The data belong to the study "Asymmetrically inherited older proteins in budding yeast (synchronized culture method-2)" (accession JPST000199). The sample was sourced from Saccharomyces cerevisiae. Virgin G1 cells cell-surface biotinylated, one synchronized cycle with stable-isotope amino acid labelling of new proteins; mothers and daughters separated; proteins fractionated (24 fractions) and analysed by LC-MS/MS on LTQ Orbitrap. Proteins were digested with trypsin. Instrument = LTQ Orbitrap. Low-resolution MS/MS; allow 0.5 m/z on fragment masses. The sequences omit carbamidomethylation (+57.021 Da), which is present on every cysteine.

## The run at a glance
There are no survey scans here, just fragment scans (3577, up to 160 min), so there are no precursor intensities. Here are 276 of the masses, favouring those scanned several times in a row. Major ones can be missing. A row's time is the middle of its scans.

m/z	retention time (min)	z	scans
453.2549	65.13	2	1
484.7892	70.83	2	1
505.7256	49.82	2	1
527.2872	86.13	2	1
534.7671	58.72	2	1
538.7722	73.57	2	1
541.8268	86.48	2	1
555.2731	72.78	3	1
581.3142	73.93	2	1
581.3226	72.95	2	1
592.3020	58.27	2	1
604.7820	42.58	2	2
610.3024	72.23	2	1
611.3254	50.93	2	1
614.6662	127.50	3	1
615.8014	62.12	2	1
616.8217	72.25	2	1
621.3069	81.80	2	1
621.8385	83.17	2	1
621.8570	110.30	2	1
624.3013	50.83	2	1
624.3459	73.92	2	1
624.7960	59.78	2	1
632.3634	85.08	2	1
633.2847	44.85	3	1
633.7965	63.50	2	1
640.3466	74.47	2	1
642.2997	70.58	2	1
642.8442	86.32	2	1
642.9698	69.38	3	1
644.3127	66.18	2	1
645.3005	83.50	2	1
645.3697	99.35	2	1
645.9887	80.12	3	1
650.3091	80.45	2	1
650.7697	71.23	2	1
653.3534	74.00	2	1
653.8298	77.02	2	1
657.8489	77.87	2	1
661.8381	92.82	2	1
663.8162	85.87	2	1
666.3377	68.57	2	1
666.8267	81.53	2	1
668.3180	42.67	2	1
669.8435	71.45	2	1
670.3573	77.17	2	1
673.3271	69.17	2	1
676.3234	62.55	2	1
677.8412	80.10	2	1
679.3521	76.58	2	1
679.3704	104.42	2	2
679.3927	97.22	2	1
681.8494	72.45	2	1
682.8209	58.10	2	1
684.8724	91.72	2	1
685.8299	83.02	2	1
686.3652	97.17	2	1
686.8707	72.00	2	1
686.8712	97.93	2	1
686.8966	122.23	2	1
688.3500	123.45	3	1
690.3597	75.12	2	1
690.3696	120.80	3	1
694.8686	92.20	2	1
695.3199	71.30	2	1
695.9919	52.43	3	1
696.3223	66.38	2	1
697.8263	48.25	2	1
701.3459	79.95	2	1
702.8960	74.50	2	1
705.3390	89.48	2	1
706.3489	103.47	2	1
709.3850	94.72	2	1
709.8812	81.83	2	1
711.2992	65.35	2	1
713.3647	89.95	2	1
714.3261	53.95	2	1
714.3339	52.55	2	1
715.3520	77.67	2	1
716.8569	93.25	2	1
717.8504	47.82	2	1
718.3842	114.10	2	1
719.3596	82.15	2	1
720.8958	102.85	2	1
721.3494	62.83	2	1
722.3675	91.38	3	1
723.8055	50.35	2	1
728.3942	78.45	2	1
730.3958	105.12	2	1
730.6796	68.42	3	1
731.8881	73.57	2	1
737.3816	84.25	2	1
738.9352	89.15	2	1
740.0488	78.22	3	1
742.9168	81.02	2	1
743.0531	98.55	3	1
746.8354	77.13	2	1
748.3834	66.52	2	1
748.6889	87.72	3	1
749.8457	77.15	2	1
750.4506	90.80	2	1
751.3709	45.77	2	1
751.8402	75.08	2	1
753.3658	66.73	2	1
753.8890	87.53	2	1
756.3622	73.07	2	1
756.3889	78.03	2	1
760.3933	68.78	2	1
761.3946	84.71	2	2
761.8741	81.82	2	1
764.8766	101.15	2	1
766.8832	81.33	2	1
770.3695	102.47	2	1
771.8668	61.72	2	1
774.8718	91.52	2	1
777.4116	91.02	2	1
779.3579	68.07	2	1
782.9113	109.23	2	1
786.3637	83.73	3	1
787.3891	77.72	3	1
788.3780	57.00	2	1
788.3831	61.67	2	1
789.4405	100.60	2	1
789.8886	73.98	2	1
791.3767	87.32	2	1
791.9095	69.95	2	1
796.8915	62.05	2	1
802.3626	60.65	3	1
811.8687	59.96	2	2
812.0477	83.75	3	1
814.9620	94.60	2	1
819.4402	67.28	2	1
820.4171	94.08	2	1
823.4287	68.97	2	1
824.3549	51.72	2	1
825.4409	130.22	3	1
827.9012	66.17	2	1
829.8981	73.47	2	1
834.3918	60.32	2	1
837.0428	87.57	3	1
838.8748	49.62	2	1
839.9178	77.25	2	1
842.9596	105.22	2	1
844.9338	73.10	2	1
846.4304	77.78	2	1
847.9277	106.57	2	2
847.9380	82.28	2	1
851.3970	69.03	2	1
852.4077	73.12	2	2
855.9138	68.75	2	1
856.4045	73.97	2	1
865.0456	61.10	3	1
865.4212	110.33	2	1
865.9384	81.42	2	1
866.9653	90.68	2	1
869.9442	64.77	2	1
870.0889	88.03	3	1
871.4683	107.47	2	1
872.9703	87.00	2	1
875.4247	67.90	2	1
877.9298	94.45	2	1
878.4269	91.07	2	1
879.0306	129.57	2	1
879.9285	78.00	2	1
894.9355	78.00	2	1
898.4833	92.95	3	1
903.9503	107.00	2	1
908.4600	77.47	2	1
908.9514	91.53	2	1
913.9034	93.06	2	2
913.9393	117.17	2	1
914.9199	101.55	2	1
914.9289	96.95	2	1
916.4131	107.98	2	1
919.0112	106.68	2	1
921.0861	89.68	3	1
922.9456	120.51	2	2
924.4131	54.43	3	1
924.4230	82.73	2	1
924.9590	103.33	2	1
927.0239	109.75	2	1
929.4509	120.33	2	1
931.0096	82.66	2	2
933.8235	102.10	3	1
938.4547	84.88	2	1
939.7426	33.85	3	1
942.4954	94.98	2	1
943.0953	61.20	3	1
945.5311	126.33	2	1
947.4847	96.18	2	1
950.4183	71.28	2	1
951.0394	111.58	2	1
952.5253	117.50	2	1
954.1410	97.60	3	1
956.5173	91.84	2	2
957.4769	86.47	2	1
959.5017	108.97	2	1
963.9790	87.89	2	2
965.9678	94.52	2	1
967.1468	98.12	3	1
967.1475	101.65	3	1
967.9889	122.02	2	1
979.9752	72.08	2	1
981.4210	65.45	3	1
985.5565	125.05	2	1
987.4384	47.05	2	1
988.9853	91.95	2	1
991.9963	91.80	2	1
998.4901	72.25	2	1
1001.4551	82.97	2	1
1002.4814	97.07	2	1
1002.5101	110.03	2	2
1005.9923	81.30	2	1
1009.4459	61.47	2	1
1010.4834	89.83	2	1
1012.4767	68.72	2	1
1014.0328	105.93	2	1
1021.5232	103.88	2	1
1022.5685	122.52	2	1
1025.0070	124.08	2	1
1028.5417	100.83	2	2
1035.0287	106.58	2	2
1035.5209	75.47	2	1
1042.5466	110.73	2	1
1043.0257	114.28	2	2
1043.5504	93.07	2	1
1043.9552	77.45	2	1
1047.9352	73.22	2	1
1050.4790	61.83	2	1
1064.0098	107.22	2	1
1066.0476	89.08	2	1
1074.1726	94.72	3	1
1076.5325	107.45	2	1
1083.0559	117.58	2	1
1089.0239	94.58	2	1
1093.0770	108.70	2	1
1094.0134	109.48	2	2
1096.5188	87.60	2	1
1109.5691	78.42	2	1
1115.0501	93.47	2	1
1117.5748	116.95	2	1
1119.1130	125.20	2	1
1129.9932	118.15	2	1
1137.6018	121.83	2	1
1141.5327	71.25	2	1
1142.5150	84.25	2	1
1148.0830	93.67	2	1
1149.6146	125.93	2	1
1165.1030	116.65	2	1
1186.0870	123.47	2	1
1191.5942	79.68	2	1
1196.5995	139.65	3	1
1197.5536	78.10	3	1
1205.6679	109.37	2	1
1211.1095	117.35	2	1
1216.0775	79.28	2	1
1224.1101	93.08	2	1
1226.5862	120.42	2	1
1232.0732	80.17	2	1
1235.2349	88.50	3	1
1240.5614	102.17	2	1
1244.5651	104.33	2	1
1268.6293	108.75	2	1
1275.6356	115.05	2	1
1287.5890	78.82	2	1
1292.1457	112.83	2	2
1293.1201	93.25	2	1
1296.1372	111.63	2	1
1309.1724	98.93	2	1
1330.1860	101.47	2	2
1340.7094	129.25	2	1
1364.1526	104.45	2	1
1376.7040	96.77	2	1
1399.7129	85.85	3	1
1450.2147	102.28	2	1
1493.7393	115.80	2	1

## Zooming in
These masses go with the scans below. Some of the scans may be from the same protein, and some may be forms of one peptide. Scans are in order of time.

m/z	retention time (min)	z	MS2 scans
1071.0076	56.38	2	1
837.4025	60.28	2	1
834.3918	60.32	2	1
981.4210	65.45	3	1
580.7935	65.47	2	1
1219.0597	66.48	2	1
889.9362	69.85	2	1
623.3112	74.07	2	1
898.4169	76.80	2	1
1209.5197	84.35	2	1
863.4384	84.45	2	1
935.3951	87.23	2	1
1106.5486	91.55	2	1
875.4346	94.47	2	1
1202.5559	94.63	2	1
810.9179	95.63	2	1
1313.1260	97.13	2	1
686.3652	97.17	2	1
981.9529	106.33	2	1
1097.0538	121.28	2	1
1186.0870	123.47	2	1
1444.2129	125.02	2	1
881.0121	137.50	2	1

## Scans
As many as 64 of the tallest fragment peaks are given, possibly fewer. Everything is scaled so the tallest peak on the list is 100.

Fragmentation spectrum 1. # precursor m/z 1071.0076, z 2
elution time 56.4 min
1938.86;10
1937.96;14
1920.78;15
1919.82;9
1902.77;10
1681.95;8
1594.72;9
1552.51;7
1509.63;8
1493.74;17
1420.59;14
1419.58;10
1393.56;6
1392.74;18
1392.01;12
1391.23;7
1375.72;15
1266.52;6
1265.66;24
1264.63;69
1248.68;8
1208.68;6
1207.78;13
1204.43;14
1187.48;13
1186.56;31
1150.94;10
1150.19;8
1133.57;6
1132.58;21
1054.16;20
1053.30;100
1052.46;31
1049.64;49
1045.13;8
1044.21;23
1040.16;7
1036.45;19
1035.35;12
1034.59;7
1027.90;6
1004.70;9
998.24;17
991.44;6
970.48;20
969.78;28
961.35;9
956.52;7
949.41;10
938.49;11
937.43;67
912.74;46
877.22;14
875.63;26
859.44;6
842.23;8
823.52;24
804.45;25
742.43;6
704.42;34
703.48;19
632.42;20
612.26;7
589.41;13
Peak assignments: 823.52 (y8); 937.43 (y9); 1036.45 (y10); 1207.78 (y12); 1264.63 (y13); 1392.74 (y14); 1493.74 (y15); 1594.72 (y16); 1681.95 (y17); 949.41 (y19++); 877.22 (b8); 991.44 (b10); 1204.43 (b12); 1132.58 (y11-H2O); 1375.72 (y14-NH3); 859.44 (b8-H2O); 1186.56 (b12-H2O); 938.49 (y9 isotope); 1208.68 (y12 isotope); 1265.66 (y13 isotope); 1393.56 (y14 isotope)
Proposed peptides:
* ENSESTTQGGNVNLDNTAVGK[+6.0201] (prob. 99%)

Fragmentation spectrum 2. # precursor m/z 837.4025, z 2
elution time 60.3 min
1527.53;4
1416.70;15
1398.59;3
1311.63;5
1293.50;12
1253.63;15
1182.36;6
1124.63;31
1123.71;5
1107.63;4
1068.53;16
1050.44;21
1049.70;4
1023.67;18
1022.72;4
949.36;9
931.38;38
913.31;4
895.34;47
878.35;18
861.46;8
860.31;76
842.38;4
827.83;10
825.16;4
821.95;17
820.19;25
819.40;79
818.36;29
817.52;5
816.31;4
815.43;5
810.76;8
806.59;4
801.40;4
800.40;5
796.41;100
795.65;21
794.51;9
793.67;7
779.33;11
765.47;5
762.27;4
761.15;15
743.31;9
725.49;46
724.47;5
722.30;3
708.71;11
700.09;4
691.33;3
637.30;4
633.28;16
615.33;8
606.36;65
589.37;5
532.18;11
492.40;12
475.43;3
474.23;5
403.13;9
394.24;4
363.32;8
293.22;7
Peak assignments: 725.49 (y6); 796.41 (y7); 895.34 (y8); 1023.67 (y9); 1124.63 (y10); 1253.63 (y11); 1416.70 (y12); 708.71 (y12++); 779.33 (b6); 878.35 (b7); 949.36 (b8); 1107.63 (y10-NH3); 403.13 (b3-H2O); 532.18 (b4-H2O); 633.28 (b5-H2O); 860.31 (b7-H2O); 931.38 (b8-H2O)
Proposed peptides:
* EQYETQVALNESEK[+6.0201] (prob. 99%)

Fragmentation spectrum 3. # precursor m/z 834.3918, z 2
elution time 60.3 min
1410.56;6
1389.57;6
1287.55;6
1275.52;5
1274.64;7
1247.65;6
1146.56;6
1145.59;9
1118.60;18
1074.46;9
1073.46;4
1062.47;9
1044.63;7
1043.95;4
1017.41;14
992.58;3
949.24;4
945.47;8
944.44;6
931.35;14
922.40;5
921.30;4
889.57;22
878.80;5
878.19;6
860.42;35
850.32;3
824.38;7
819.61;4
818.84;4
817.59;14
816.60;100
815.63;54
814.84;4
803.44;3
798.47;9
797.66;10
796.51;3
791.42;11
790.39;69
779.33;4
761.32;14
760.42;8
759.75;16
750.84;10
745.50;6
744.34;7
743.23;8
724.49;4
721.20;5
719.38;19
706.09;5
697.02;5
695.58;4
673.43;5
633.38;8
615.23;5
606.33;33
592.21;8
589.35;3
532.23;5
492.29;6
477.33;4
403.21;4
Compared with scan 2, this peptide measures about 6.02 Da lighter. Recurring here: scan 2's b6. Shifted by that mass: that scan's y6 to 719.38, y7 to 790.39, y8 to 889.57, y9 to 1017.41, y10 to 1118.60.
Peak assignments: 492.29 (y4); 606.33 (y5); 719.38 (y6); 790.39 (y7); 889.57 (y8); 1017.41 (y9); 1118.60 (y10); 1247.65 (y11); 779.33 (b6); 1062.47 (b9); 589.35 (y5-NH3); 403.21 (b3-H2O); 532.23 (b4-H2O); 633.38 (b5-H2O); 761.32 (b6-H2O); 860.42 (b7-H2O); 931.35 (b8-H2O); 1044.63 (b9-H2O); 1287.55 (b11-H2O); 791.42 (y7 isotope)
Proposed peptides:
* EQYETQVALNESEK (prob. 99%)

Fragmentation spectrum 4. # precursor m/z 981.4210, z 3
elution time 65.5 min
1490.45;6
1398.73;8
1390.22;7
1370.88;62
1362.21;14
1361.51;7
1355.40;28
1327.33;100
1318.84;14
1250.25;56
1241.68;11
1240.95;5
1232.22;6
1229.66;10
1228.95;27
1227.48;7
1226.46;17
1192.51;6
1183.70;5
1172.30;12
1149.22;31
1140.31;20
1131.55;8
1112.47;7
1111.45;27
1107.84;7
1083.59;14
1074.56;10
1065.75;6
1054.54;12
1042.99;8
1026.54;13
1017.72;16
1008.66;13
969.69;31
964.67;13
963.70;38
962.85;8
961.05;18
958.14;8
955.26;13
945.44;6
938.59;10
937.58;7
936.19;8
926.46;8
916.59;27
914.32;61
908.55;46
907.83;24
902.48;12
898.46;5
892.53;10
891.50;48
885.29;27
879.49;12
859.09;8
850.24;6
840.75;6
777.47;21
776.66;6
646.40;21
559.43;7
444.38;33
Peak assignments: 444.38 (y4); 559.43 (y5); 646.40 (y6); 777.47 (y7); 891.50 (y8); 1054.54 (y9); 1111.45 (y10); 1226.46 (y11); 1042.99 (y18++); 1107.84 (y19++); 1172.30 (y20++); 1228.95 (y21++); 1327.33 (y23++); 885.29 (y23+++); 1370.88 (y24++); 914.32 (y24+++); 859.09 (b15++); 916.59 (b16++); 1026.54 (b18++); 1083.59 (b19++); 1149.22 (b20++); 1192.51 (b21++); 1250.25 (b22++); 1355.40 (b24++); 1398.73 (b25++); 1074.56 (b19-H2O++); 1183.70 (b21-H2O++); 1240.95 (b22-H2O++); 892.53 (y8 isotope); 1112.47 (y10 isotope); 1227.48 (y11 isotope)
Proposed peptides:
* TTSPVNEEDNKNEEEDGYNMSDPISK (prob. 99%)

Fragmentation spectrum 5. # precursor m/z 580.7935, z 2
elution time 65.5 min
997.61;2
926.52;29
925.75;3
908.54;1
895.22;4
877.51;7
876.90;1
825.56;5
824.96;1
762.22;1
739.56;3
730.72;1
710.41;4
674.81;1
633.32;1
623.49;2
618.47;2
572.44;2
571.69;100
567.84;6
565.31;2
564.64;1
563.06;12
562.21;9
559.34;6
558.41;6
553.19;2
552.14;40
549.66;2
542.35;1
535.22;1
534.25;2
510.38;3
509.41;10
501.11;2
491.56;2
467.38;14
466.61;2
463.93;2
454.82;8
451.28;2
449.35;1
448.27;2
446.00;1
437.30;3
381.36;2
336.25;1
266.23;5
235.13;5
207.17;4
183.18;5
Peak assignments: 266.23 (y2); 623.49 (y5); 710.41 (y6); 825.56 (y7); 926.52 (y8); 997.61 (y9); 235.13 (b2); 451.28 (b4); 454.82 (y8-H2O++); 877.51 (b8-H2O); 207.17 (a2); 571.69 (p-H2O++)
Proposed peptides:
* YATDSIEDLK[+6.0201] (prob. 99%)

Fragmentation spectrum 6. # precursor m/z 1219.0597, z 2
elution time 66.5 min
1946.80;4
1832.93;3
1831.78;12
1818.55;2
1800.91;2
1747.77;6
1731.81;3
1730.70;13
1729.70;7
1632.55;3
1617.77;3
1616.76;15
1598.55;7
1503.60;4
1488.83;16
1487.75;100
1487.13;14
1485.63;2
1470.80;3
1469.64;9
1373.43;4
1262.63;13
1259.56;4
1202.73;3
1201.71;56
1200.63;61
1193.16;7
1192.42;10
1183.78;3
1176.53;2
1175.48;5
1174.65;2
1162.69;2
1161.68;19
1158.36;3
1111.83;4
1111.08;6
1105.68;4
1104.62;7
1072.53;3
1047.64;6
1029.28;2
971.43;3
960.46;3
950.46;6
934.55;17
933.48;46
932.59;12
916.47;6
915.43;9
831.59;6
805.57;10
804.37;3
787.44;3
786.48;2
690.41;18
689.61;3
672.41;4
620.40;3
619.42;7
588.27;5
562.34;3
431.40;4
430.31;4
Peak assignments: 562.34 (y6); 619.42 (y7); 690.41 (y8); 805.57 (y9); 1047.64 (y11); 1104.62 (y12); 1161.68 (y13); 1262.63 (y14); 1487.75 (y16); 1616.76 (y17); 1831.78 (y19); 1946.80 (y20); 950.46 (b8); 1175.48 (b10); 1503.60 (b14); 1747.77 (b16); 672.41 (y8-H2O); 787.44 (y9-H2O); 588.27 (b5-H2O); 804.37 (b7-NH3); 932.59 (b8-H2O); 933.48 (b8-NH3); 1259.56 (b11-NH3); 1485.63 (b14-H2O); 1729.70 (b16-H2O); 1800.91 (b17-H2O); 1730.70 (b16-NH3 or y18); 620.40 (y7 isotope); 1105.68 (y12 isotope); 1162.69 (y13 isotope); 1176.53 (b10 isotope); 1488.83 (y16 isotope); 1617.77 (y17 isotope); 1832.93 (y19 isotope)
Proposed peptides:
* QSFQDTNEPQTGGIEDAGGSGTIK (prob. 99%)

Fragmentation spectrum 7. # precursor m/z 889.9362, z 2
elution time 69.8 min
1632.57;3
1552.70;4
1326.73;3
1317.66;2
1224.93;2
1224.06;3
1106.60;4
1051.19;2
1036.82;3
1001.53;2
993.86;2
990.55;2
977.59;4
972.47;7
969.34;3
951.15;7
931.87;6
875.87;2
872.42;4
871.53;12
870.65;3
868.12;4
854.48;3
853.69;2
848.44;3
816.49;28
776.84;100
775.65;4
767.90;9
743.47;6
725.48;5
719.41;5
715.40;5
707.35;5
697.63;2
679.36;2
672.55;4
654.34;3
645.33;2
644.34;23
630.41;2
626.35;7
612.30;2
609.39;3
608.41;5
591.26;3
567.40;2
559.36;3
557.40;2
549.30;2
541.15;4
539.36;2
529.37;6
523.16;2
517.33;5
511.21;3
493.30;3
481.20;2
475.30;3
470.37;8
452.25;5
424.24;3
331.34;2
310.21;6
Peak assignments: 517.33 (y5); 630.41 (y6); 725.48 (y13++); 493.30 (b4); 816.49 (y15-H2O++); 475.30 (b4-H2O)
Proposed peptides:
* EISYM[+15.9949]HSEGVLAGELK (prob. 80%)

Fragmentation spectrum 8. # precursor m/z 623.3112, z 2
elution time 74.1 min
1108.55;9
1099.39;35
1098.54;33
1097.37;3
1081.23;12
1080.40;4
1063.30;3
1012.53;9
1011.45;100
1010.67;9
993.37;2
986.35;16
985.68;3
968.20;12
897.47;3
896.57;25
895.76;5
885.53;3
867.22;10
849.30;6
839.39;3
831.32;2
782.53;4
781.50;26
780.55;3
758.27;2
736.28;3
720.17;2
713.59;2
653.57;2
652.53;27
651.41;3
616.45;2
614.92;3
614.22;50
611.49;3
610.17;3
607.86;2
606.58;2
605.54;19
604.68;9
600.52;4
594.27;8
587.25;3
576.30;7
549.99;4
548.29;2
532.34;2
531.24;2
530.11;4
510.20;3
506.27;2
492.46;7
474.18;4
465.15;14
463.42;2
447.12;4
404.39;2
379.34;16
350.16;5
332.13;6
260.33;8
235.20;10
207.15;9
Peak assignments: 379.34 (y3); 492.46 (y4); 652.53 (y5); 781.50 (y6); 896.57 (y7); 1011.45 (y8); 506.27 (y8++); 1098.54 (y9); 549.99 (y9++); 235.20 (b2); 350.16 (b3); 465.15 (b4); 594.27 (b5); 867.22 (b7); 332.13 (b3-H2O); 447.12 (b4-H2O); 576.30 (b5-H2O); 736.28 (b6-H2O); 849.30 (b7-H2O); 207.15 (a2); 839.39 (a7); 614.22 (p-H2O++); 653.57 (y5 isotope); 782.53 (y6 isotope); 897.47 (y7 isotope); 1012.53 (y8 isotope)
Proposed peptides:
* FSDDECILIK[+6.0201] (prob. 99%)

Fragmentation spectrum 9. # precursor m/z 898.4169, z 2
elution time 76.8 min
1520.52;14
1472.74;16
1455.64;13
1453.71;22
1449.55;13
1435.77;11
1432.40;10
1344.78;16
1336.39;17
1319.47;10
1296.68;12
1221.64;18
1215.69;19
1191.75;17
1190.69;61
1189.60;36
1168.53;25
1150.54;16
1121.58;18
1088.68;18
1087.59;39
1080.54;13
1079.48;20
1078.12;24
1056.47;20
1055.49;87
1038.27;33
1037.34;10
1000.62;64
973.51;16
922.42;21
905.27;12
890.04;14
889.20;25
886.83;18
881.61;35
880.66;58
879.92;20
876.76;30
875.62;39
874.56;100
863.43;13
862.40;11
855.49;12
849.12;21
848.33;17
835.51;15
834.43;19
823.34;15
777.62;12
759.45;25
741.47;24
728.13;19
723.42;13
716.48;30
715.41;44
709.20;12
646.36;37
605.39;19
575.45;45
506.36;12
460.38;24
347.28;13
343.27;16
Peak assignments: 347.28 (y3); 460.38 (y4); 575.45 (y5); 646.36 (y6); 759.45 (y7); 874.56 (y8); 973.51 (y9); 1087.59 (y10); 1215.69 (y11); 1344.78 (y12); 1472.74 (y13); 709.20 (b5); 823.34 (b6); 922.42 (b7); 1037.34 (b8); 1150.54 (b9); 1221.64 (b10); 1449.55 (b12); 741.47 (y7-H2O); 1319.47 (b11-NH3); 875.62 (y8 isotope); 1088.68 (y10 isotope)
Proposed peptides:
* YCQEQNVDLADLATR (prob. 99%)

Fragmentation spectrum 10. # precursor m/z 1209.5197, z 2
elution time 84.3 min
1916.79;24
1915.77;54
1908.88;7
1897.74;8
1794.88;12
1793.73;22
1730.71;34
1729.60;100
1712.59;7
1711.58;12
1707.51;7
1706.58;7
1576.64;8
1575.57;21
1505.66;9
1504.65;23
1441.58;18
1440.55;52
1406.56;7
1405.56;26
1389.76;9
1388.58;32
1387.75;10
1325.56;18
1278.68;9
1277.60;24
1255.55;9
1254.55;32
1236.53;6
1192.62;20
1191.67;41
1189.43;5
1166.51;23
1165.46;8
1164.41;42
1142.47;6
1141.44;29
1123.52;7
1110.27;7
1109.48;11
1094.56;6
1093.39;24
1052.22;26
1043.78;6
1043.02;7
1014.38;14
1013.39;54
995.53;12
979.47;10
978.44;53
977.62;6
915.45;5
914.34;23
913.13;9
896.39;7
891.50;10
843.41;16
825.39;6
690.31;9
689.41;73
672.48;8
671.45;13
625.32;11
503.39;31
Peak assignments: 503.39 (y4); 689.41 (y5); 891.50 (y7); 978.44 (y8); 1093.39 (y9); 1164.41 (y10); 1277.60 (y11); 1405.56 (y12); 1504.65 (y13); 1793.73 (y16); 1908.88 (y17); 1052.22 (y19++); 1109.48 (y20++); 625.32 (b6); 843.41 (b8); 914.34 (b9); 1013.39 (b10); 1141.44 (b11); 1254.55 (b12); 1325.56 (b13); 1440.55 (b14); 1729.60 (b17); 1915.77 (b18); 1388.58 (y12-NH3); 1043.02 (y19-H2O++); 825.39 (b8-H2O); 896.39 (b9-H2O); 1123.52 (b11-H2O); 1236.53 (b12-H2O); 1711.58 (b17-H2O); 1897.74 (b18-H2O); 690.31 (y5 isotope); 915.45 (b9 isotope); 979.47 (y8 isotope); 1014.38 (b10 isotope); 1094.56 (y9 isotope); 1142.47 (b11 isotope); 1165.46 (y10 isotope); 1255.55 (b12 isotope); 1278.68 (y11 isotope); 1389.76 (y12-NH3 isotope); 1406.56 (y12 isotope); 1441.58 (b14 isotope); 1505.66 (y13 isotope); 1730.71 (b17 isotope); 1794.88 (y16 isotope); 1916.79 (b18 isotope)
Proposed peptides:
* AEDGHDSMAVQIADSSDWPQMK (prob. 99%)

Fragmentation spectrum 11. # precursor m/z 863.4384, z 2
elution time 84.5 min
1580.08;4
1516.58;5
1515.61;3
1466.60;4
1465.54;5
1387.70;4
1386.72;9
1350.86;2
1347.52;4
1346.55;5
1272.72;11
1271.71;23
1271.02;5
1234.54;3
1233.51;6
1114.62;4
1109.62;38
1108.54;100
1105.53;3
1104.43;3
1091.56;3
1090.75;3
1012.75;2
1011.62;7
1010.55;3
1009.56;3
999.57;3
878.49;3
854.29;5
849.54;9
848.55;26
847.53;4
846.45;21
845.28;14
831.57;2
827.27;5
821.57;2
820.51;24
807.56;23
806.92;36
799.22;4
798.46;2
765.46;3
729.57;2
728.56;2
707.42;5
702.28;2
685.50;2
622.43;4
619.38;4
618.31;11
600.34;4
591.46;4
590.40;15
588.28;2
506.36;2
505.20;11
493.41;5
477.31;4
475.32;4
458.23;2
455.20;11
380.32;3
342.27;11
Peak assignments: 380.32 (y3); 493.41 (y4); 622.43 (y5); 848.55 (y7); 1011.62 (y8); 1108.54 (y9); 1271.71 (y10); 1386.72 (y11); 806.92 (y13++); 455.20 (b4); 618.31 (b5); 878.49 (b7); 1104.43 (b9); 1233.51 (b10); 1346.55 (b11); 475.32 (y4-H2O); 831.57 (y7-NH3); 600.34 (b5-H2O); 590.40 (a5); 619.38 (b5 isotope); 849.54 (y7 isotope); 1012.75 (y8 isotope); 1109.62 (y9 isotope); 1234.54 (b10 isotope); 1272.72 (y10 isotope); 1347.52 (b11 isotope); 1387.70 (y11 isotope)
Proposed peptides:
* IPEDYPYPEEILNK[+6.0201] (prob. 99%)

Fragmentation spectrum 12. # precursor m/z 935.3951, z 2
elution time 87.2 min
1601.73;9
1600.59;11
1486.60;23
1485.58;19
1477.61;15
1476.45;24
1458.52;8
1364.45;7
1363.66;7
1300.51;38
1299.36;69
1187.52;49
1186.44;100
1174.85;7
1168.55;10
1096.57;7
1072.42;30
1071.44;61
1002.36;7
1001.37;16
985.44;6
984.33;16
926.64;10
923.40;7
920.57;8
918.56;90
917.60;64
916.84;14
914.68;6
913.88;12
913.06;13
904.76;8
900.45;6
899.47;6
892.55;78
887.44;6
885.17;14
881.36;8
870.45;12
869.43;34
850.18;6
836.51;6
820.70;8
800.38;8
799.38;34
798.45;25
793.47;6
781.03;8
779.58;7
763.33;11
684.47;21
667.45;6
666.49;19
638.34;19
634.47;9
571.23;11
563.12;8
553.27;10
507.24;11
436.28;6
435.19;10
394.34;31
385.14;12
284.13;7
Peak assignments: 394.34 (y3); 507.24 (y4); 638.34 (y5); 798.45 (y6); 869.43 (y7); 984.33 (y8); 1071.44 (y9); 1186.44 (y10); 1299.36 (y11); 1485.58 (y12); 1600.59 (y13); 836.51 (y14++); 885.17 (y15++); 385.14 (b4); 571.23 (b5); 684.47 (b6); 799.38 (b7); 1001.37 (b9); 1363.66 (b12); 1476.45 (b13); 1168.55 (y10-H2O); 553.27 (b5-H2O); 666.49 (b6-H2O); 1458.52 (b13-H2O); 926.64 (p-H2O++); 667.45 (b6-H2O isotope); 800.38 (b7 isotope); 870.45 (y7 isotope); 985.44 (y8 isotope); 1002.36 (b9 isotope); 1187.52 (y10 isotope); 1300.51 (y11 isotope); 1477.61 (b13 isotope); 1601.73 (y13 isotope)
Proposed peptides:
* TPADWIDSDACMICSK (prob. 99%)

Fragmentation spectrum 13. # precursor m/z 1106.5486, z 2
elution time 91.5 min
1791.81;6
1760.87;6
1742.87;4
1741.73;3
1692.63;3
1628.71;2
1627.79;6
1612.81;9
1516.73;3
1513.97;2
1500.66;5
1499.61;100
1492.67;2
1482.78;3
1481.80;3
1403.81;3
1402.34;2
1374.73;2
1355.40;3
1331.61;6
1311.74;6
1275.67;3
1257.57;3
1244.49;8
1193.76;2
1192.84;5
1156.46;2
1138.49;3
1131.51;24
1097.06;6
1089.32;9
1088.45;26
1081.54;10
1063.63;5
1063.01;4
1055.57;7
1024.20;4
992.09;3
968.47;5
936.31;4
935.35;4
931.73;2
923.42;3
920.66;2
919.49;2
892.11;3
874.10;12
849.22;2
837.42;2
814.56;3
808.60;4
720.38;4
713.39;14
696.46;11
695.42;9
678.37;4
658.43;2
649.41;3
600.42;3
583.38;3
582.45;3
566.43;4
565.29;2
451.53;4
Peak assignments: 649.41 (y5); 720.38 (y6); 1131.51 (y10); 566.43 (y10++); 1244.49 (y11); 1331.61 (y12); 1499.61 (y14); 1612.81 (y15); 992.09 (y19++); 713.39 (b7); 968.47 (b10); 1081.54 (b11); 1492.67 (b15); 1791.81 (b18); 1481.80 (y14-H2O); 1482.78 (y14-NH3); 695.42 (b7-H2O); 696.46 (b7-NH3); 1063.63 (b11-H2O); 1275.67 (b13-NH3); 1500.66 (y14 isotope)
Proposed peptides:
* NDLGAEIPASLPNSLAEVCNK (prob. 99%)

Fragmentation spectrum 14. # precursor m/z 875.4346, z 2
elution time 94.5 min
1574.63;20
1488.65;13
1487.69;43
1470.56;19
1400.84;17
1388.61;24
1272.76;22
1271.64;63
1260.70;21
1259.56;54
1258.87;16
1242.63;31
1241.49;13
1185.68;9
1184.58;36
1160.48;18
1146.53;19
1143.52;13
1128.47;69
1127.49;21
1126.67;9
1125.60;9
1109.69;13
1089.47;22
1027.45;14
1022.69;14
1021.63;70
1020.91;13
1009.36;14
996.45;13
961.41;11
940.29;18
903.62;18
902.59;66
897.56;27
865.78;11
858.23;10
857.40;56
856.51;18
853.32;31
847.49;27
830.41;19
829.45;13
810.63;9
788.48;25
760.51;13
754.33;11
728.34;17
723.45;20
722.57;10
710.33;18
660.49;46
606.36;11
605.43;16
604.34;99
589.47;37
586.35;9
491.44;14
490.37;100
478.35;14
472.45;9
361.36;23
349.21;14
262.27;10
Peak assignments: 723.45 (y7); 810.63 (y8); 897.56 (y9); 996.45 (y10); 1109.69 (y11); 1487.69 (y14); 478.35 (b4); 754.33 (b6); 853.32 (b7); 940.29 (b8); 1027.45 (b9); 1488.65 (y14 isotope)
Proposed peptides:
* DFQSYIVSSLPGSTDK[+6.0201] (prob. 60%)

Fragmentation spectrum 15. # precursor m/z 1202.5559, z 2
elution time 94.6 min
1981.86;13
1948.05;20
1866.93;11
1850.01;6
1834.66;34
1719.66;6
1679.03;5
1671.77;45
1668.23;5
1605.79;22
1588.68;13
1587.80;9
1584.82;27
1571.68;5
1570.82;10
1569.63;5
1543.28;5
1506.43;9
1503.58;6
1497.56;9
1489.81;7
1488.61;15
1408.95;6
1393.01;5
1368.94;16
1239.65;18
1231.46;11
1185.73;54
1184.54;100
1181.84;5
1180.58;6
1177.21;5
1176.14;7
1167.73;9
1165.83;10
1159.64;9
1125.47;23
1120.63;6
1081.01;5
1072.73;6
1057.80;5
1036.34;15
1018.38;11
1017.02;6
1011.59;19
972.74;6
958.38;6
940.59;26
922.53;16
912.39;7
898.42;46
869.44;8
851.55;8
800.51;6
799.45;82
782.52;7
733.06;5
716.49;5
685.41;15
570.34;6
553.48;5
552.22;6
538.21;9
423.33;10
Peak assignments: 423.33 (y3); 538.21 (y4); 685.41 (y5); 799.45 (y6); 898.42 (y7); 1011.59 (y8); 1125.47 (y9); 1239.65 (y10); 1368.94 (y11); 1497.56 (y12); 1584.82 (y13); 1671.77 (y14); 1834.66 (y15); 1948.05 (y16); 1081.01 (y18++); 570.34 (b5); 1036.34 (b9); 1605.79 (b14); 1719.66 (b15); 1866.93 (b16); 1981.86 (b17); 782.52 (y6-NH3); 552.22 (b5-H2O); 553.48 (b5-NH3); 716.49 (b6-NH3); 1018.38 (b9-H2O); 1488.61 (b13-H2O); 1587.80 (b14-H2O); 1588.68 (b14-NH3); 1850.01 (b16-NH3); 800.51 (y6 isotope)
Proposed peptides:
* ENNVIYSSEENNLVNFDTFR (prob. 99%)

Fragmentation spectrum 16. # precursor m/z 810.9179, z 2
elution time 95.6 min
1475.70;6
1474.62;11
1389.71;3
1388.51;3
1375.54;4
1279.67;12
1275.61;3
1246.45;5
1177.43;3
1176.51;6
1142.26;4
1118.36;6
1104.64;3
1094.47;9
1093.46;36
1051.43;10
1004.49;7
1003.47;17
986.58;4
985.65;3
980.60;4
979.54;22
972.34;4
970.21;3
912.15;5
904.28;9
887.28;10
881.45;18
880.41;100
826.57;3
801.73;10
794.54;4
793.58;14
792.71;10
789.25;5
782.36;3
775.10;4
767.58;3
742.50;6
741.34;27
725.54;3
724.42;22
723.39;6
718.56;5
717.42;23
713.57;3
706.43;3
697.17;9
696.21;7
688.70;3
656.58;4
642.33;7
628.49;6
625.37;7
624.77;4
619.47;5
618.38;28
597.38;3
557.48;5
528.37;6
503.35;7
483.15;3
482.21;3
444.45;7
Peak assignments: 503.35 (y4); 618.38 (y5); 717.42 (y6); 880.41 (y7); 979.54 (y8); 1093.46 (y9); 1279.67 (y10); 697.17 (y11++); 528.37 (b4); 642.33 (b5); 741.34 (b6); 1003.47 (b8); 1246.45 (b10); 1375.54 (b11); 1474.62 (b12); 625.37 (b5-NH3); 723.39 (b6-H2O); 724.42 (b6-NH3); 985.65 (b8-H2O); 986.58 (b8-NH3); 801.73 (p-H2O++); 619.47 (y5 isotope); 718.56 (y6 isotope); 725.54 (b6-NH3 isotope); 742.50 (b6 isotope); 881.45 (y7 isotope); 980.60 (y8 isotope); 1004.49 (b8 isotope); 1094.47 (y9 isotope); 1475.70 (b12 isotope)
Proposed peptides:
* IDLWNVYVDQEVK (prob. 99%)

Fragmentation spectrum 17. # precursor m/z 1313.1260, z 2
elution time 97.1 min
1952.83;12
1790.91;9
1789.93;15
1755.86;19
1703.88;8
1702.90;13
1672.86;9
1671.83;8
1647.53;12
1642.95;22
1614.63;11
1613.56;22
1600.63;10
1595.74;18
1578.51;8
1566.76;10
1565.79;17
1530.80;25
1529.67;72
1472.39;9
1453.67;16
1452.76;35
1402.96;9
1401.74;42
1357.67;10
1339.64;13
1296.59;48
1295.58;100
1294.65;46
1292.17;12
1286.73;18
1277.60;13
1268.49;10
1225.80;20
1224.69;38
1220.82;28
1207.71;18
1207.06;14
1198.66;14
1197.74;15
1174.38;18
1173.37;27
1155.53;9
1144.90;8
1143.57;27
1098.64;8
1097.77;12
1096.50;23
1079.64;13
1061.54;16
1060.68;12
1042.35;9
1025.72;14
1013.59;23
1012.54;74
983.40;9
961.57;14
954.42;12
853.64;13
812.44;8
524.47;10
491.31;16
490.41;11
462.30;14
Peak assignments: 462.30 (y4); 853.64 (y7); 954.42 (y8); 1025.72 (y9); 1096.50 (y10); 1224.69 (y11); 1339.64 (y12); 1452.76 (y13); 1565.79 (y14); 1702.90 (y15); 1789.93 (y16); 1952.83 (y17); 1060.68 (b9); 1173.37 (b10); 1286.73 (b11); 1401.74 (b12); 1529.67 (b13); 1600.63 (b14); 1671.83 (b15); 1042.35 (b9-H2O); 1755.86 (b16-NH3); 1155.53 (b10-H2O or y20++); 1174.38 (b10 isotope); 1225.80 (y11 isotope); 1453.67 (y13 isotope); 1530.80 (b13 isotope); 1566.76 (y14 isotope); 1672.86 (b15 isotope); 1703.88 (y15 isotope); 1790.91 (y16 isotope)
Proposed peptides:
* VSEDIEYSHILDQAATFEDSSLR (prob. 99%)

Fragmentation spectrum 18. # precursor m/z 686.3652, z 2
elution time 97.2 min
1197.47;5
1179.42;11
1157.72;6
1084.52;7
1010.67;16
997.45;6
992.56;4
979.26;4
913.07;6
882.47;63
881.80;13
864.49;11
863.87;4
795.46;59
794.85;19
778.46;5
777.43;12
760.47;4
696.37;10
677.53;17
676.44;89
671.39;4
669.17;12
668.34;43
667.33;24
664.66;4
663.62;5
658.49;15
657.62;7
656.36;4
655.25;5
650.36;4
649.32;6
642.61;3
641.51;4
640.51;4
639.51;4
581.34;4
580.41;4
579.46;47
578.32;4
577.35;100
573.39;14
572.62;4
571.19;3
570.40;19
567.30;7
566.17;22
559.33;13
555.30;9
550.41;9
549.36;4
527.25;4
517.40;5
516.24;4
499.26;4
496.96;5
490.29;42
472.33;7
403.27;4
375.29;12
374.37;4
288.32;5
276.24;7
Peak assignments: 375.29 (y3); 490.29 (y4); 577.35 (y5); 667.33 (b6); 795.46 (b7); 882.47 (b8); 997.45 (b9); 472.33 (y4-H2O); 559.33 (y5-H2O); 649.32 (b6-H2O); 777.43 (b7-H2O); 864.49 (b8-H2O); 578.32 (y5 isotope)
Proposed peptides:
* NKPVVEQSDISR (prob. 90%)

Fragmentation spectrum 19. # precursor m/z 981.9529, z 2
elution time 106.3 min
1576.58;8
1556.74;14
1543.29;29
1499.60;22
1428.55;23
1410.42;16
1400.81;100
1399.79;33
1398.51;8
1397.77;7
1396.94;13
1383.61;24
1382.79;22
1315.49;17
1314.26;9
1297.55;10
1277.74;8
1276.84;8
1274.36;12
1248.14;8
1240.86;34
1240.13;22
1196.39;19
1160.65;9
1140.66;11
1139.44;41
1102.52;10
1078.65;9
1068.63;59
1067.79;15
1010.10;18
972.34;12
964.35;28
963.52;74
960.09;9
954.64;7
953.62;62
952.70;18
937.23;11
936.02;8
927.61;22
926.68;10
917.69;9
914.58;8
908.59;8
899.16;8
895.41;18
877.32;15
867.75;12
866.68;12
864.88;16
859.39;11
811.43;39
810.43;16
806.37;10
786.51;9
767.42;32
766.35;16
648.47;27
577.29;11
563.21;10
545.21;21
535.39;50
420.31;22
Peak assignments: 767.42 (y6); 953.62 (y7); 1068.63 (y8); 1139.44 (y9); 1240.86 (y10); 1400.81 (y11); 1499.60 (y12); 1556.74 (y13); 864.88 (y15++); 908.59 (y16++); 563.21 (b6); 895.41 (b9); 1196.39 (b11); 1383.61 (y11-NH3); 545.21 (b6-H2O); 806.37 (b8-H2O); 877.32 (b9-H2O); 954.64 (y7 isotope)
Proposed peptides:
* FSDGGVCTADWLIDSWK[+6.0201] (prob. 99%)

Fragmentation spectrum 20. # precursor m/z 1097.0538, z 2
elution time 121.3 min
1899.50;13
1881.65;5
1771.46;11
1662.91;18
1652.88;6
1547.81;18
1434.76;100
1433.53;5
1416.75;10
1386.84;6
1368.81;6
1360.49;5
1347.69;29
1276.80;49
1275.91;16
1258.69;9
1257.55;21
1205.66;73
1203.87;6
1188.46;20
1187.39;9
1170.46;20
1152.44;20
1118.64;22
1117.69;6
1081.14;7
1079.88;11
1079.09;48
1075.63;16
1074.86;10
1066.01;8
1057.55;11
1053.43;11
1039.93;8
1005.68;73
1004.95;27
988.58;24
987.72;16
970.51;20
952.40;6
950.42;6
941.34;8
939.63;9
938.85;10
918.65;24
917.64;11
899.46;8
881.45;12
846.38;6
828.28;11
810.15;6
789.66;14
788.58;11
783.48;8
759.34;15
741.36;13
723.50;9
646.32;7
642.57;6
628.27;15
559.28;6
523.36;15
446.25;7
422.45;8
Peak assignments: 642.57 (y6); 789.66 (y7); 918.65 (y8); 1005.68 (y9); 1118.64 (y10); 1205.66 (y11); 1276.80 (y12); 1347.69 (y13); 1434.76 (y14); 1547.81 (y15); 1662.91 (y16); 646.32 (b7); 759.34 (b8); 846.38 (b9); 917.64 (b10); 1075.63 (b12); 1188.46 (b13); 1416.75 (y14-H2O); 628.27 (b7-H2O); 741.36 (b8-H2O); 828.28 (b9-H2O); 899.46 (b10-H2O); 970.51 (b11-H2O); 1057.55 (b12-H2O); 1170.46 (b13-H2O); 1257.55 (b14-H2O); 1386.84 (b15-H2O); 988.58 (b11 or y9-NH3); 1258.69 (b14-H2O isotope)
Proposed peptides:
* SIDSGADISAASISEFLTGAFK[+6.0201] (prob. 99%)

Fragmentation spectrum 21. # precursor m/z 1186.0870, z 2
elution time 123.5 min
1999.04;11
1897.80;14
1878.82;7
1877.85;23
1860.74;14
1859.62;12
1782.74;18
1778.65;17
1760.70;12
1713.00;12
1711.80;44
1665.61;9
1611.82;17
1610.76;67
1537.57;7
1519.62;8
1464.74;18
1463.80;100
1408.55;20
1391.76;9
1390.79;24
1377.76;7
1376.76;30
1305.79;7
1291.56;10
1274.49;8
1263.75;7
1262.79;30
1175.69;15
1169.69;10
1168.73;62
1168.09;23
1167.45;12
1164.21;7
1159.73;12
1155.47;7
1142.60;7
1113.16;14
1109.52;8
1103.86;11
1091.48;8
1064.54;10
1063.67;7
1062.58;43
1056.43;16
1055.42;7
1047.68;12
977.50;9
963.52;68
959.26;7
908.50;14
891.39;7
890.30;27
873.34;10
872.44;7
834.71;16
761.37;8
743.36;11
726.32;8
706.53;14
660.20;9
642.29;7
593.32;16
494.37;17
Peak assignments: 494.37 (y4); 593.32 (y5); 706.53 (y6); 834.71 (y7); 963.52 (y8); 1062.58 (y9); 1175.69 (y10); 1262.79 (y11); 1376.76 (y12); 1463.80 (y13); 1610.76 (y14); 1711.80 (y15); 1782.74 (y16); 1897.80 (y17); 1999.04 (y18); 1064.54 (y19++); 660.20 (b6); 761.37 (b7); 908.50 (b8); 1109.52 (b10); 1408.55 (b13); 1537.57 (b14); 1665.61 (b15); 1778.65 (b16); 1877.85 (b17); 1055.42 (y19-H2O++); 642.29 (b6-H2O); 743.36 (b7-H2O); 890.30 (b8-H2O); 977.50 (b9-H2O); 1091.48 (b10-H2O); 1291.56 (b12-H2O); 1519.62 (b14-H2O); 1760.70 (b16-H2O); 1063.67 (y9 isotope); 1263.75 (y11 isotope); 1377.76 (y12 isotope); 1464.74 (y13 isotope); 1611.82 (y14 isotope); 1878.82 (b17 isotope)
Proposed peptides:
* NEETDATFSNSLVEQIVYALK (prob. 99%)

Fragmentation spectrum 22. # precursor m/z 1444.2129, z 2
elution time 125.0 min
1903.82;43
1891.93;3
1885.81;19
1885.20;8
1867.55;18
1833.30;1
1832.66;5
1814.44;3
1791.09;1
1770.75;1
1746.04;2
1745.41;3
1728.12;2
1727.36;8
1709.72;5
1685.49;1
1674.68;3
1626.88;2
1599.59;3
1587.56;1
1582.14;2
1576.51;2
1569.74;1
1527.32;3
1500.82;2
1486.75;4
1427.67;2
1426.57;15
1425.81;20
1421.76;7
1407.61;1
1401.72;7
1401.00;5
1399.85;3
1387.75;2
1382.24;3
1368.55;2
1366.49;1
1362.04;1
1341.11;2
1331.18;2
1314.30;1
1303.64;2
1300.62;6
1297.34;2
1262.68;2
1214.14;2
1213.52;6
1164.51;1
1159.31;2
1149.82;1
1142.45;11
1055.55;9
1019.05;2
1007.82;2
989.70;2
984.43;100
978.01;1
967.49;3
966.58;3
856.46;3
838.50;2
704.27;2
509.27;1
Peak assignments: 984.43 (y9); 1055.55 (y10); 1142.45 (y11); 1213.52 (y12); 1300.62 (y13); 1401.72 (y14); 1500.82 (y15); 1599.59 (y16); 1891.93 (y18); 1159.31 (b10); 1486.75 (b13); 1674.68 (b15); 1832.66 (b17); 1903.82 (b18); 966.58 (y9-H2O); 1885.81 (b18-H2O)
Proposed peptides:
* GLDYYTGLIYEVVTSASAPPENASELK (prob. 90%)

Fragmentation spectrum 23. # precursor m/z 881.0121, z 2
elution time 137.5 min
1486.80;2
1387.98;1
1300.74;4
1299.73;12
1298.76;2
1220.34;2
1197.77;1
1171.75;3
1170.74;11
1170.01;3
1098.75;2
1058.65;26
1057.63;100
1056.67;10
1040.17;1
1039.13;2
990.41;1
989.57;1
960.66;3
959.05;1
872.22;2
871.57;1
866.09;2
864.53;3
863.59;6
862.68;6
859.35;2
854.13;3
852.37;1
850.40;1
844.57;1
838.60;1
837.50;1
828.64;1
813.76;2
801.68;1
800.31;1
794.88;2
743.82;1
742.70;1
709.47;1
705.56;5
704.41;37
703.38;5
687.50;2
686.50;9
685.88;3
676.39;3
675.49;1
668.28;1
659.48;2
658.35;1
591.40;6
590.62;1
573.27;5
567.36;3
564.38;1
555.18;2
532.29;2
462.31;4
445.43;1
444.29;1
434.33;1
Peak assignments: none
Proposed peptides: no peptide assigned

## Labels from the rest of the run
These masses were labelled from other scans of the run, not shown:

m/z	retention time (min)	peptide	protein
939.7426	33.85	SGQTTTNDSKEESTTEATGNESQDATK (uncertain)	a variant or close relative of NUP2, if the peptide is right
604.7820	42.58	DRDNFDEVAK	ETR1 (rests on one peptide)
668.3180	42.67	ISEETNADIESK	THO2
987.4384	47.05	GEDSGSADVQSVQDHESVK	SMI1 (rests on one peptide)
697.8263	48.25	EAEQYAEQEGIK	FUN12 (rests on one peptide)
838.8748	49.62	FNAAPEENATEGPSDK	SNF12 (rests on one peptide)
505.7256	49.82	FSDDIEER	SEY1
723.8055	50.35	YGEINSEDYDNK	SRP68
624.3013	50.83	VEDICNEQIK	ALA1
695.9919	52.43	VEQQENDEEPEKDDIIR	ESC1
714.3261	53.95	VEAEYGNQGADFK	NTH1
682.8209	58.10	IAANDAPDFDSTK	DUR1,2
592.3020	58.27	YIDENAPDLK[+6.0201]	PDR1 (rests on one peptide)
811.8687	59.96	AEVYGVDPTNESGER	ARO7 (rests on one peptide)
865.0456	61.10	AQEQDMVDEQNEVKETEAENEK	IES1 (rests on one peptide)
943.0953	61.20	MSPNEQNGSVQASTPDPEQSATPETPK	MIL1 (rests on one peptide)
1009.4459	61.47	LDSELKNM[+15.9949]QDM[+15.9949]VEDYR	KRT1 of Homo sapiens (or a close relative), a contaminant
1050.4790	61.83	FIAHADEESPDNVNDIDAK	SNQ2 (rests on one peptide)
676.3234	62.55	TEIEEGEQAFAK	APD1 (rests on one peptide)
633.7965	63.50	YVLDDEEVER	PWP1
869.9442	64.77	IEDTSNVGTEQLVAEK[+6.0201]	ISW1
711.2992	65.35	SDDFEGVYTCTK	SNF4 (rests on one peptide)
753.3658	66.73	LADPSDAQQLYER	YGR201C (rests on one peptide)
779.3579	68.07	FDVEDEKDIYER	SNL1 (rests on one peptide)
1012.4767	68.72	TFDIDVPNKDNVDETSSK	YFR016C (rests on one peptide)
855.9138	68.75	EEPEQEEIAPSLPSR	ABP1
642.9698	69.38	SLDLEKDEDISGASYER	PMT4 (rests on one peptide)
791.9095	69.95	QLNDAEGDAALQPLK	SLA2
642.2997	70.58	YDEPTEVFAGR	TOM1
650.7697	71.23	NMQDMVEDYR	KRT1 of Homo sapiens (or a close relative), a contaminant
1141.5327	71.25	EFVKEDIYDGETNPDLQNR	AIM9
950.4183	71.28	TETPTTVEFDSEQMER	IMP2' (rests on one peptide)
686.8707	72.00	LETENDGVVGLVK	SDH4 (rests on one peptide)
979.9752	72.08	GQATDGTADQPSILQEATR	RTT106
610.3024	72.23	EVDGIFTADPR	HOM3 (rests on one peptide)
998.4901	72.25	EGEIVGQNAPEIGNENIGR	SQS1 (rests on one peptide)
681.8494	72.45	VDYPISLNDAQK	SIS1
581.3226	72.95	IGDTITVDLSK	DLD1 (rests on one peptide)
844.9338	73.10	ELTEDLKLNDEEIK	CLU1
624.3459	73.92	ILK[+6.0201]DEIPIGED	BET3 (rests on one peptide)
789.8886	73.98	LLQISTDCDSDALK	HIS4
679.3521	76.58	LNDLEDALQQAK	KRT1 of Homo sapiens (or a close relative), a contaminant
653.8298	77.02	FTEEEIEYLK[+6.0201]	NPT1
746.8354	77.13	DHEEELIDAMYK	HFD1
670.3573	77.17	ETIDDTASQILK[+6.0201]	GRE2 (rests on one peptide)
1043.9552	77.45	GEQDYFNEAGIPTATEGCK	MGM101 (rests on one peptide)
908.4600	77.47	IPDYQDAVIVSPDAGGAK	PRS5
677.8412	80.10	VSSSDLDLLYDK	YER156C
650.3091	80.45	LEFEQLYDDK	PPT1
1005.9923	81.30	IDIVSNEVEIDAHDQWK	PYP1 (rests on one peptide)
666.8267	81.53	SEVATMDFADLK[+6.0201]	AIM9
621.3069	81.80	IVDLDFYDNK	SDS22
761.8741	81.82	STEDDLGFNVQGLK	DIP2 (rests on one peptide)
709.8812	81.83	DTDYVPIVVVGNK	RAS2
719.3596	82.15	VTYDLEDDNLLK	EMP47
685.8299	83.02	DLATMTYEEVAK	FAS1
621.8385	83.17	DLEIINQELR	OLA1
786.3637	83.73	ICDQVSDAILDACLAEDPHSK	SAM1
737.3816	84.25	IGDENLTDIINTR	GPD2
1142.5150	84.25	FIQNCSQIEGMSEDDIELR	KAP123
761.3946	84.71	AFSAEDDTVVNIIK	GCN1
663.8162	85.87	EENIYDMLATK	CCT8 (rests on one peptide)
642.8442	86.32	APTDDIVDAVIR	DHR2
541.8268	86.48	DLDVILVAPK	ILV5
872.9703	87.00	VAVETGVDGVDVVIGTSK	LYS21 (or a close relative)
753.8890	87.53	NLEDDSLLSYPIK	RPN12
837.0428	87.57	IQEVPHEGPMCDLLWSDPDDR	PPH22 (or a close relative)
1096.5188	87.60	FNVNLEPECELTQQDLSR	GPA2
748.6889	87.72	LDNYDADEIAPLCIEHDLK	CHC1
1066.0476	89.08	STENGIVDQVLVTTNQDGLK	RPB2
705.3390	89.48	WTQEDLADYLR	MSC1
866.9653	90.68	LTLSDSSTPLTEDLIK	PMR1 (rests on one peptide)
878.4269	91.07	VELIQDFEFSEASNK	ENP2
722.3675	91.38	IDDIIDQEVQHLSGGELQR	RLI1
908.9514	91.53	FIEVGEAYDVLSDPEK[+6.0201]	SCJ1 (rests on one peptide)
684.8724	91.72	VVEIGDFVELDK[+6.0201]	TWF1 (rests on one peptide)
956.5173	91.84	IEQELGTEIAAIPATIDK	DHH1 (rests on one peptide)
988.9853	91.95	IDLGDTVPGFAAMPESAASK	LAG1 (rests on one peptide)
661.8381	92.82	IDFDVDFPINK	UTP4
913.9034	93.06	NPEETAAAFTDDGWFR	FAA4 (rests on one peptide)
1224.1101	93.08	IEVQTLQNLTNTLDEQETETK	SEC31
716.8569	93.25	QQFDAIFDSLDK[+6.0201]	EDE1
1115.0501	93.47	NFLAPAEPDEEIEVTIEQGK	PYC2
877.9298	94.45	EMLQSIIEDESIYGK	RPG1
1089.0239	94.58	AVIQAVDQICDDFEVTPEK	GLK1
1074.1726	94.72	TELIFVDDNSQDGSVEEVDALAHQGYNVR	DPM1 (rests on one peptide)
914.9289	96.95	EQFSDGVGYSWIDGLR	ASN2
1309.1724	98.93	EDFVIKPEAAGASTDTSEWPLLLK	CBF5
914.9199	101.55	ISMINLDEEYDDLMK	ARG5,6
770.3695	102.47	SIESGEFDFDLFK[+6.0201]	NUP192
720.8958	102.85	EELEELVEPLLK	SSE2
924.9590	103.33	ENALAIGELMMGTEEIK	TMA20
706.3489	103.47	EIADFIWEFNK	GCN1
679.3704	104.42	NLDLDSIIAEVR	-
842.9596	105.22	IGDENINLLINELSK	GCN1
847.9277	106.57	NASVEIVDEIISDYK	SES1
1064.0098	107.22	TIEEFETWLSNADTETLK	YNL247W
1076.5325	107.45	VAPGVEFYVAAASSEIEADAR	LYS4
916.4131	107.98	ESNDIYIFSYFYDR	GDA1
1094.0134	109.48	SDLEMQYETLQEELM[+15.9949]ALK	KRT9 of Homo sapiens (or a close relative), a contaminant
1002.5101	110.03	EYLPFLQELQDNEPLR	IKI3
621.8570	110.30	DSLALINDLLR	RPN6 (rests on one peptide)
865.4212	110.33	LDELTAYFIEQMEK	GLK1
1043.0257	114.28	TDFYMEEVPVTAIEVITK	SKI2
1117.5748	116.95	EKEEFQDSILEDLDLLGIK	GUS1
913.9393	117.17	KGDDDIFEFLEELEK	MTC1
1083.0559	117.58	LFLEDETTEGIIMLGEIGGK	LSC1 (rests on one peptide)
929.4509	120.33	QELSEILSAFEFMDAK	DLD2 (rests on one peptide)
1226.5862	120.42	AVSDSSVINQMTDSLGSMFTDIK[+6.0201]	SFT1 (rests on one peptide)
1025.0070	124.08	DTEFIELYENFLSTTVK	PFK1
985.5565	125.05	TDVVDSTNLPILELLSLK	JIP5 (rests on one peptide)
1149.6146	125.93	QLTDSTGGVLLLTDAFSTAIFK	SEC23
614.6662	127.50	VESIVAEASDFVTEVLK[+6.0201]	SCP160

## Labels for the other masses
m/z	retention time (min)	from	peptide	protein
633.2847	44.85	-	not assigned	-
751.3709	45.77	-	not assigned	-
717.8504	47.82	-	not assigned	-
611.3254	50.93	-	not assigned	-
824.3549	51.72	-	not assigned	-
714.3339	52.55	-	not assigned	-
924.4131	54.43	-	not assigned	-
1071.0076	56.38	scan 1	ENSESTTQGGNVNLDNTAVGK[+6.0201]	RPT5
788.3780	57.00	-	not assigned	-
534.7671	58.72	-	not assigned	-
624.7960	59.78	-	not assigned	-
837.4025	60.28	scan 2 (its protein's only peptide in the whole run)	EQYETQVALNESEK[+6.0201]	UBP6 (rests on one peptide)
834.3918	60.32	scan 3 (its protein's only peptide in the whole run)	EQYETQVALNESEK	UBP6 (rests on one peptide)
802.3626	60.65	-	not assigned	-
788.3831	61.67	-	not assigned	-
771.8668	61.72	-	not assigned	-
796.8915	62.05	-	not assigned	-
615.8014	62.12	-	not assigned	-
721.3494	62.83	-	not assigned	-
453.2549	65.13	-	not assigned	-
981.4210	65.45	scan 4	TTSPVNEEDNKNEEEDGYNMSDPISK	CFT2
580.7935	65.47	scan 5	YATDSIEDLK[+6.0201]	MSC1
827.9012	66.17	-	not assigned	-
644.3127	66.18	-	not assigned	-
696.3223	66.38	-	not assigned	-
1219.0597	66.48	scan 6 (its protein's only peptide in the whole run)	QSFQDTNEPQTGGIEDAGGSGTIK	AKL1 (rests on one peptide)
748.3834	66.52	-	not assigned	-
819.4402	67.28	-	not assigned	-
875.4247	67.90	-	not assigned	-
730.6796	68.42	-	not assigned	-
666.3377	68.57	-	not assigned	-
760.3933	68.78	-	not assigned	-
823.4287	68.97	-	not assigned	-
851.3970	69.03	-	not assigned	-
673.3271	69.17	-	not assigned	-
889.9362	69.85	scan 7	EISYM[+15.9949]HSEGVLAGELK (uncertain)	GFA1, if the peptide is right
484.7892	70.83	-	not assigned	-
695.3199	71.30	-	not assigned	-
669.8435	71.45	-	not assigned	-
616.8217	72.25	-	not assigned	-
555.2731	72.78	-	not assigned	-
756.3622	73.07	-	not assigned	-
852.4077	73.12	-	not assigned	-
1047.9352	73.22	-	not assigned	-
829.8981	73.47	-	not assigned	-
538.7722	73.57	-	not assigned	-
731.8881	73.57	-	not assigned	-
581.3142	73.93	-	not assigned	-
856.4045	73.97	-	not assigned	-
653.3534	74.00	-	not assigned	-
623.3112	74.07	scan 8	FSDDECILIK[+6.0201]	TCP1
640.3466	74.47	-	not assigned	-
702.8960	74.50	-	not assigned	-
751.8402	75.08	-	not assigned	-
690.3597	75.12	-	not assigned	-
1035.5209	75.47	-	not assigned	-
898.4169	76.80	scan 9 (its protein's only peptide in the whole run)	YCQEQNVDLADLATR	ARA2 (rests on one peptide)
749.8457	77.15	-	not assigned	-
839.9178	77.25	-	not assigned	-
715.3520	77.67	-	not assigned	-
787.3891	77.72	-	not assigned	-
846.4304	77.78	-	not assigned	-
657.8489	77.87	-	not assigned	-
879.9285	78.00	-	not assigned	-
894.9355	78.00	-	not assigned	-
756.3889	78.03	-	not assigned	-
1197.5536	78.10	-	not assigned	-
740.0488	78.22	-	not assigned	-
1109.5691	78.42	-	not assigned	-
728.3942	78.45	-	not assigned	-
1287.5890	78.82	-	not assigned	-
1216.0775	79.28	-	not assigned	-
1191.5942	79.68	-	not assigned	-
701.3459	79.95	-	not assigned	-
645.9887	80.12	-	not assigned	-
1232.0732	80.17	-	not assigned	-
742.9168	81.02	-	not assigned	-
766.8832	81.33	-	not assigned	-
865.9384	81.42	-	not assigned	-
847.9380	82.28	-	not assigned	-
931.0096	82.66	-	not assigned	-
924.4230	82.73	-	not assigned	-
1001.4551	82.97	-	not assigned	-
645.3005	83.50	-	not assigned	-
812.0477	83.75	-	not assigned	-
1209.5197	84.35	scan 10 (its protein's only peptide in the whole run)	AEDGHDSMAVQIADSSDWPQMK	MVD1 (rests on one peptide)
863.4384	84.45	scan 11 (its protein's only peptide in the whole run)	IPEDYPYPEEILNK[+6.0201]	BNA3 (rests on one peptide)
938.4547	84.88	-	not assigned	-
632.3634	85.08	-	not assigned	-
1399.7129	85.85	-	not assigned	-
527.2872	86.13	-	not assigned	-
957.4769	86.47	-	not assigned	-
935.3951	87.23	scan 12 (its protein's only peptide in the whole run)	TPADWIDSDACMICSK	VPS27 (rests on one peptide)
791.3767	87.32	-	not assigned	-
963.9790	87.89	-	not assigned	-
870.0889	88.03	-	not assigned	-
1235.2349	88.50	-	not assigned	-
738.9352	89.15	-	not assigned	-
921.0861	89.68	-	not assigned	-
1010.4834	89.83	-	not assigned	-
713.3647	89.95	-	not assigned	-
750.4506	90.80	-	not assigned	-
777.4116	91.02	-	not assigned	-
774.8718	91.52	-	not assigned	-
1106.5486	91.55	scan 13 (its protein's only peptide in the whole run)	NDLGAEIPASLPNSLAEVCNK	END3 (rests on one peptide)
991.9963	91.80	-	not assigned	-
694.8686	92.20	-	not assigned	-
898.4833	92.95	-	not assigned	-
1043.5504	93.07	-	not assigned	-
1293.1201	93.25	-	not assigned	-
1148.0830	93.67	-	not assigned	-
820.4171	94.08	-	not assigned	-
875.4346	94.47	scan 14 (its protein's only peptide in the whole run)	DFQSYIVSSLPGSTDK[+6.0201] (uncertain)	COR1, if the peptide is right (rests on one peptide)
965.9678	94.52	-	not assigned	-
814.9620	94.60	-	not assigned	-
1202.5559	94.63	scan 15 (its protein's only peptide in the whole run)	ENNVIYSSEENNLVNFDTFR	GUT2 (rests on one peptide)
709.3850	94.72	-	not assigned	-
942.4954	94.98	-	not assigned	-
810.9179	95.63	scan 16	IDLWNVYVDQEVK	RRP5
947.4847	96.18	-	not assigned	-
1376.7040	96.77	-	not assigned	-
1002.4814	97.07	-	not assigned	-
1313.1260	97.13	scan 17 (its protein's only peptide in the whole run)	VSEDIEYSHILDQAATFEDSSLR	SWH1 (rests on one peptide)
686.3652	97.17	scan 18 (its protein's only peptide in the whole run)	NKPVVEQSDISR	RGC1 (rests on one peptide)
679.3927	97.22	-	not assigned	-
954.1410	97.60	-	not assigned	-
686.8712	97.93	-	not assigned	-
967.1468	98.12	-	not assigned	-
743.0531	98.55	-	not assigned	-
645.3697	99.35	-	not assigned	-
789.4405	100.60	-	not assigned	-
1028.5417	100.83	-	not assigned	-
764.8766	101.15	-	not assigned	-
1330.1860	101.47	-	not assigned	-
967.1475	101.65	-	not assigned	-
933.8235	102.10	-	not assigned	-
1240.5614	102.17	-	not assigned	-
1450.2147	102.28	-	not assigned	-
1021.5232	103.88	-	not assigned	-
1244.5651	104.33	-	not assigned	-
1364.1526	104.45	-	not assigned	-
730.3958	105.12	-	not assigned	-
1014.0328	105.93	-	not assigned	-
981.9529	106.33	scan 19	FSDGGVCTADWLIDSWK[+6.0201]	EHT1
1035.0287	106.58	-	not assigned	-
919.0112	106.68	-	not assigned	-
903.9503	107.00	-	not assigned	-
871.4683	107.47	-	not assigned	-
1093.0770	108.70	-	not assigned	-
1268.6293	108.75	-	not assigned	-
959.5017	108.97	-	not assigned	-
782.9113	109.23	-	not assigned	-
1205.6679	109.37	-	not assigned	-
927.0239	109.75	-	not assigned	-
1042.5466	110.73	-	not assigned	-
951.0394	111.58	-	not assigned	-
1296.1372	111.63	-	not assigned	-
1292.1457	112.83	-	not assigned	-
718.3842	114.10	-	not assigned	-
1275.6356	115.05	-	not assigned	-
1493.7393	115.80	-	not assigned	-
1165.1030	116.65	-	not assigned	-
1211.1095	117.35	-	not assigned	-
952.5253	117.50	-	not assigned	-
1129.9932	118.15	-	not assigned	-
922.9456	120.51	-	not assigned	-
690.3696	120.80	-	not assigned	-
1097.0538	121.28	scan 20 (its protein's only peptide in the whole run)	SIDSGADISAASISEFLTGAFK[+6.0201]	MET10 (rests on one peptide)
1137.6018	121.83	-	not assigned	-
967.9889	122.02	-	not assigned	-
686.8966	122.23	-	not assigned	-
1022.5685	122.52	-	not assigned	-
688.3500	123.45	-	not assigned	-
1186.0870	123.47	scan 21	NEETDATFSNSLVEQIVYALK	YDL124W
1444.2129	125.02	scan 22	GLDYYTGLIYEVVTSASAPPENASELK	HTS1
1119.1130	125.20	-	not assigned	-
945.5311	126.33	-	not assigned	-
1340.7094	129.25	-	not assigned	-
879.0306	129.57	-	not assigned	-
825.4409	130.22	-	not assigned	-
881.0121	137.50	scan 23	not assigned	-
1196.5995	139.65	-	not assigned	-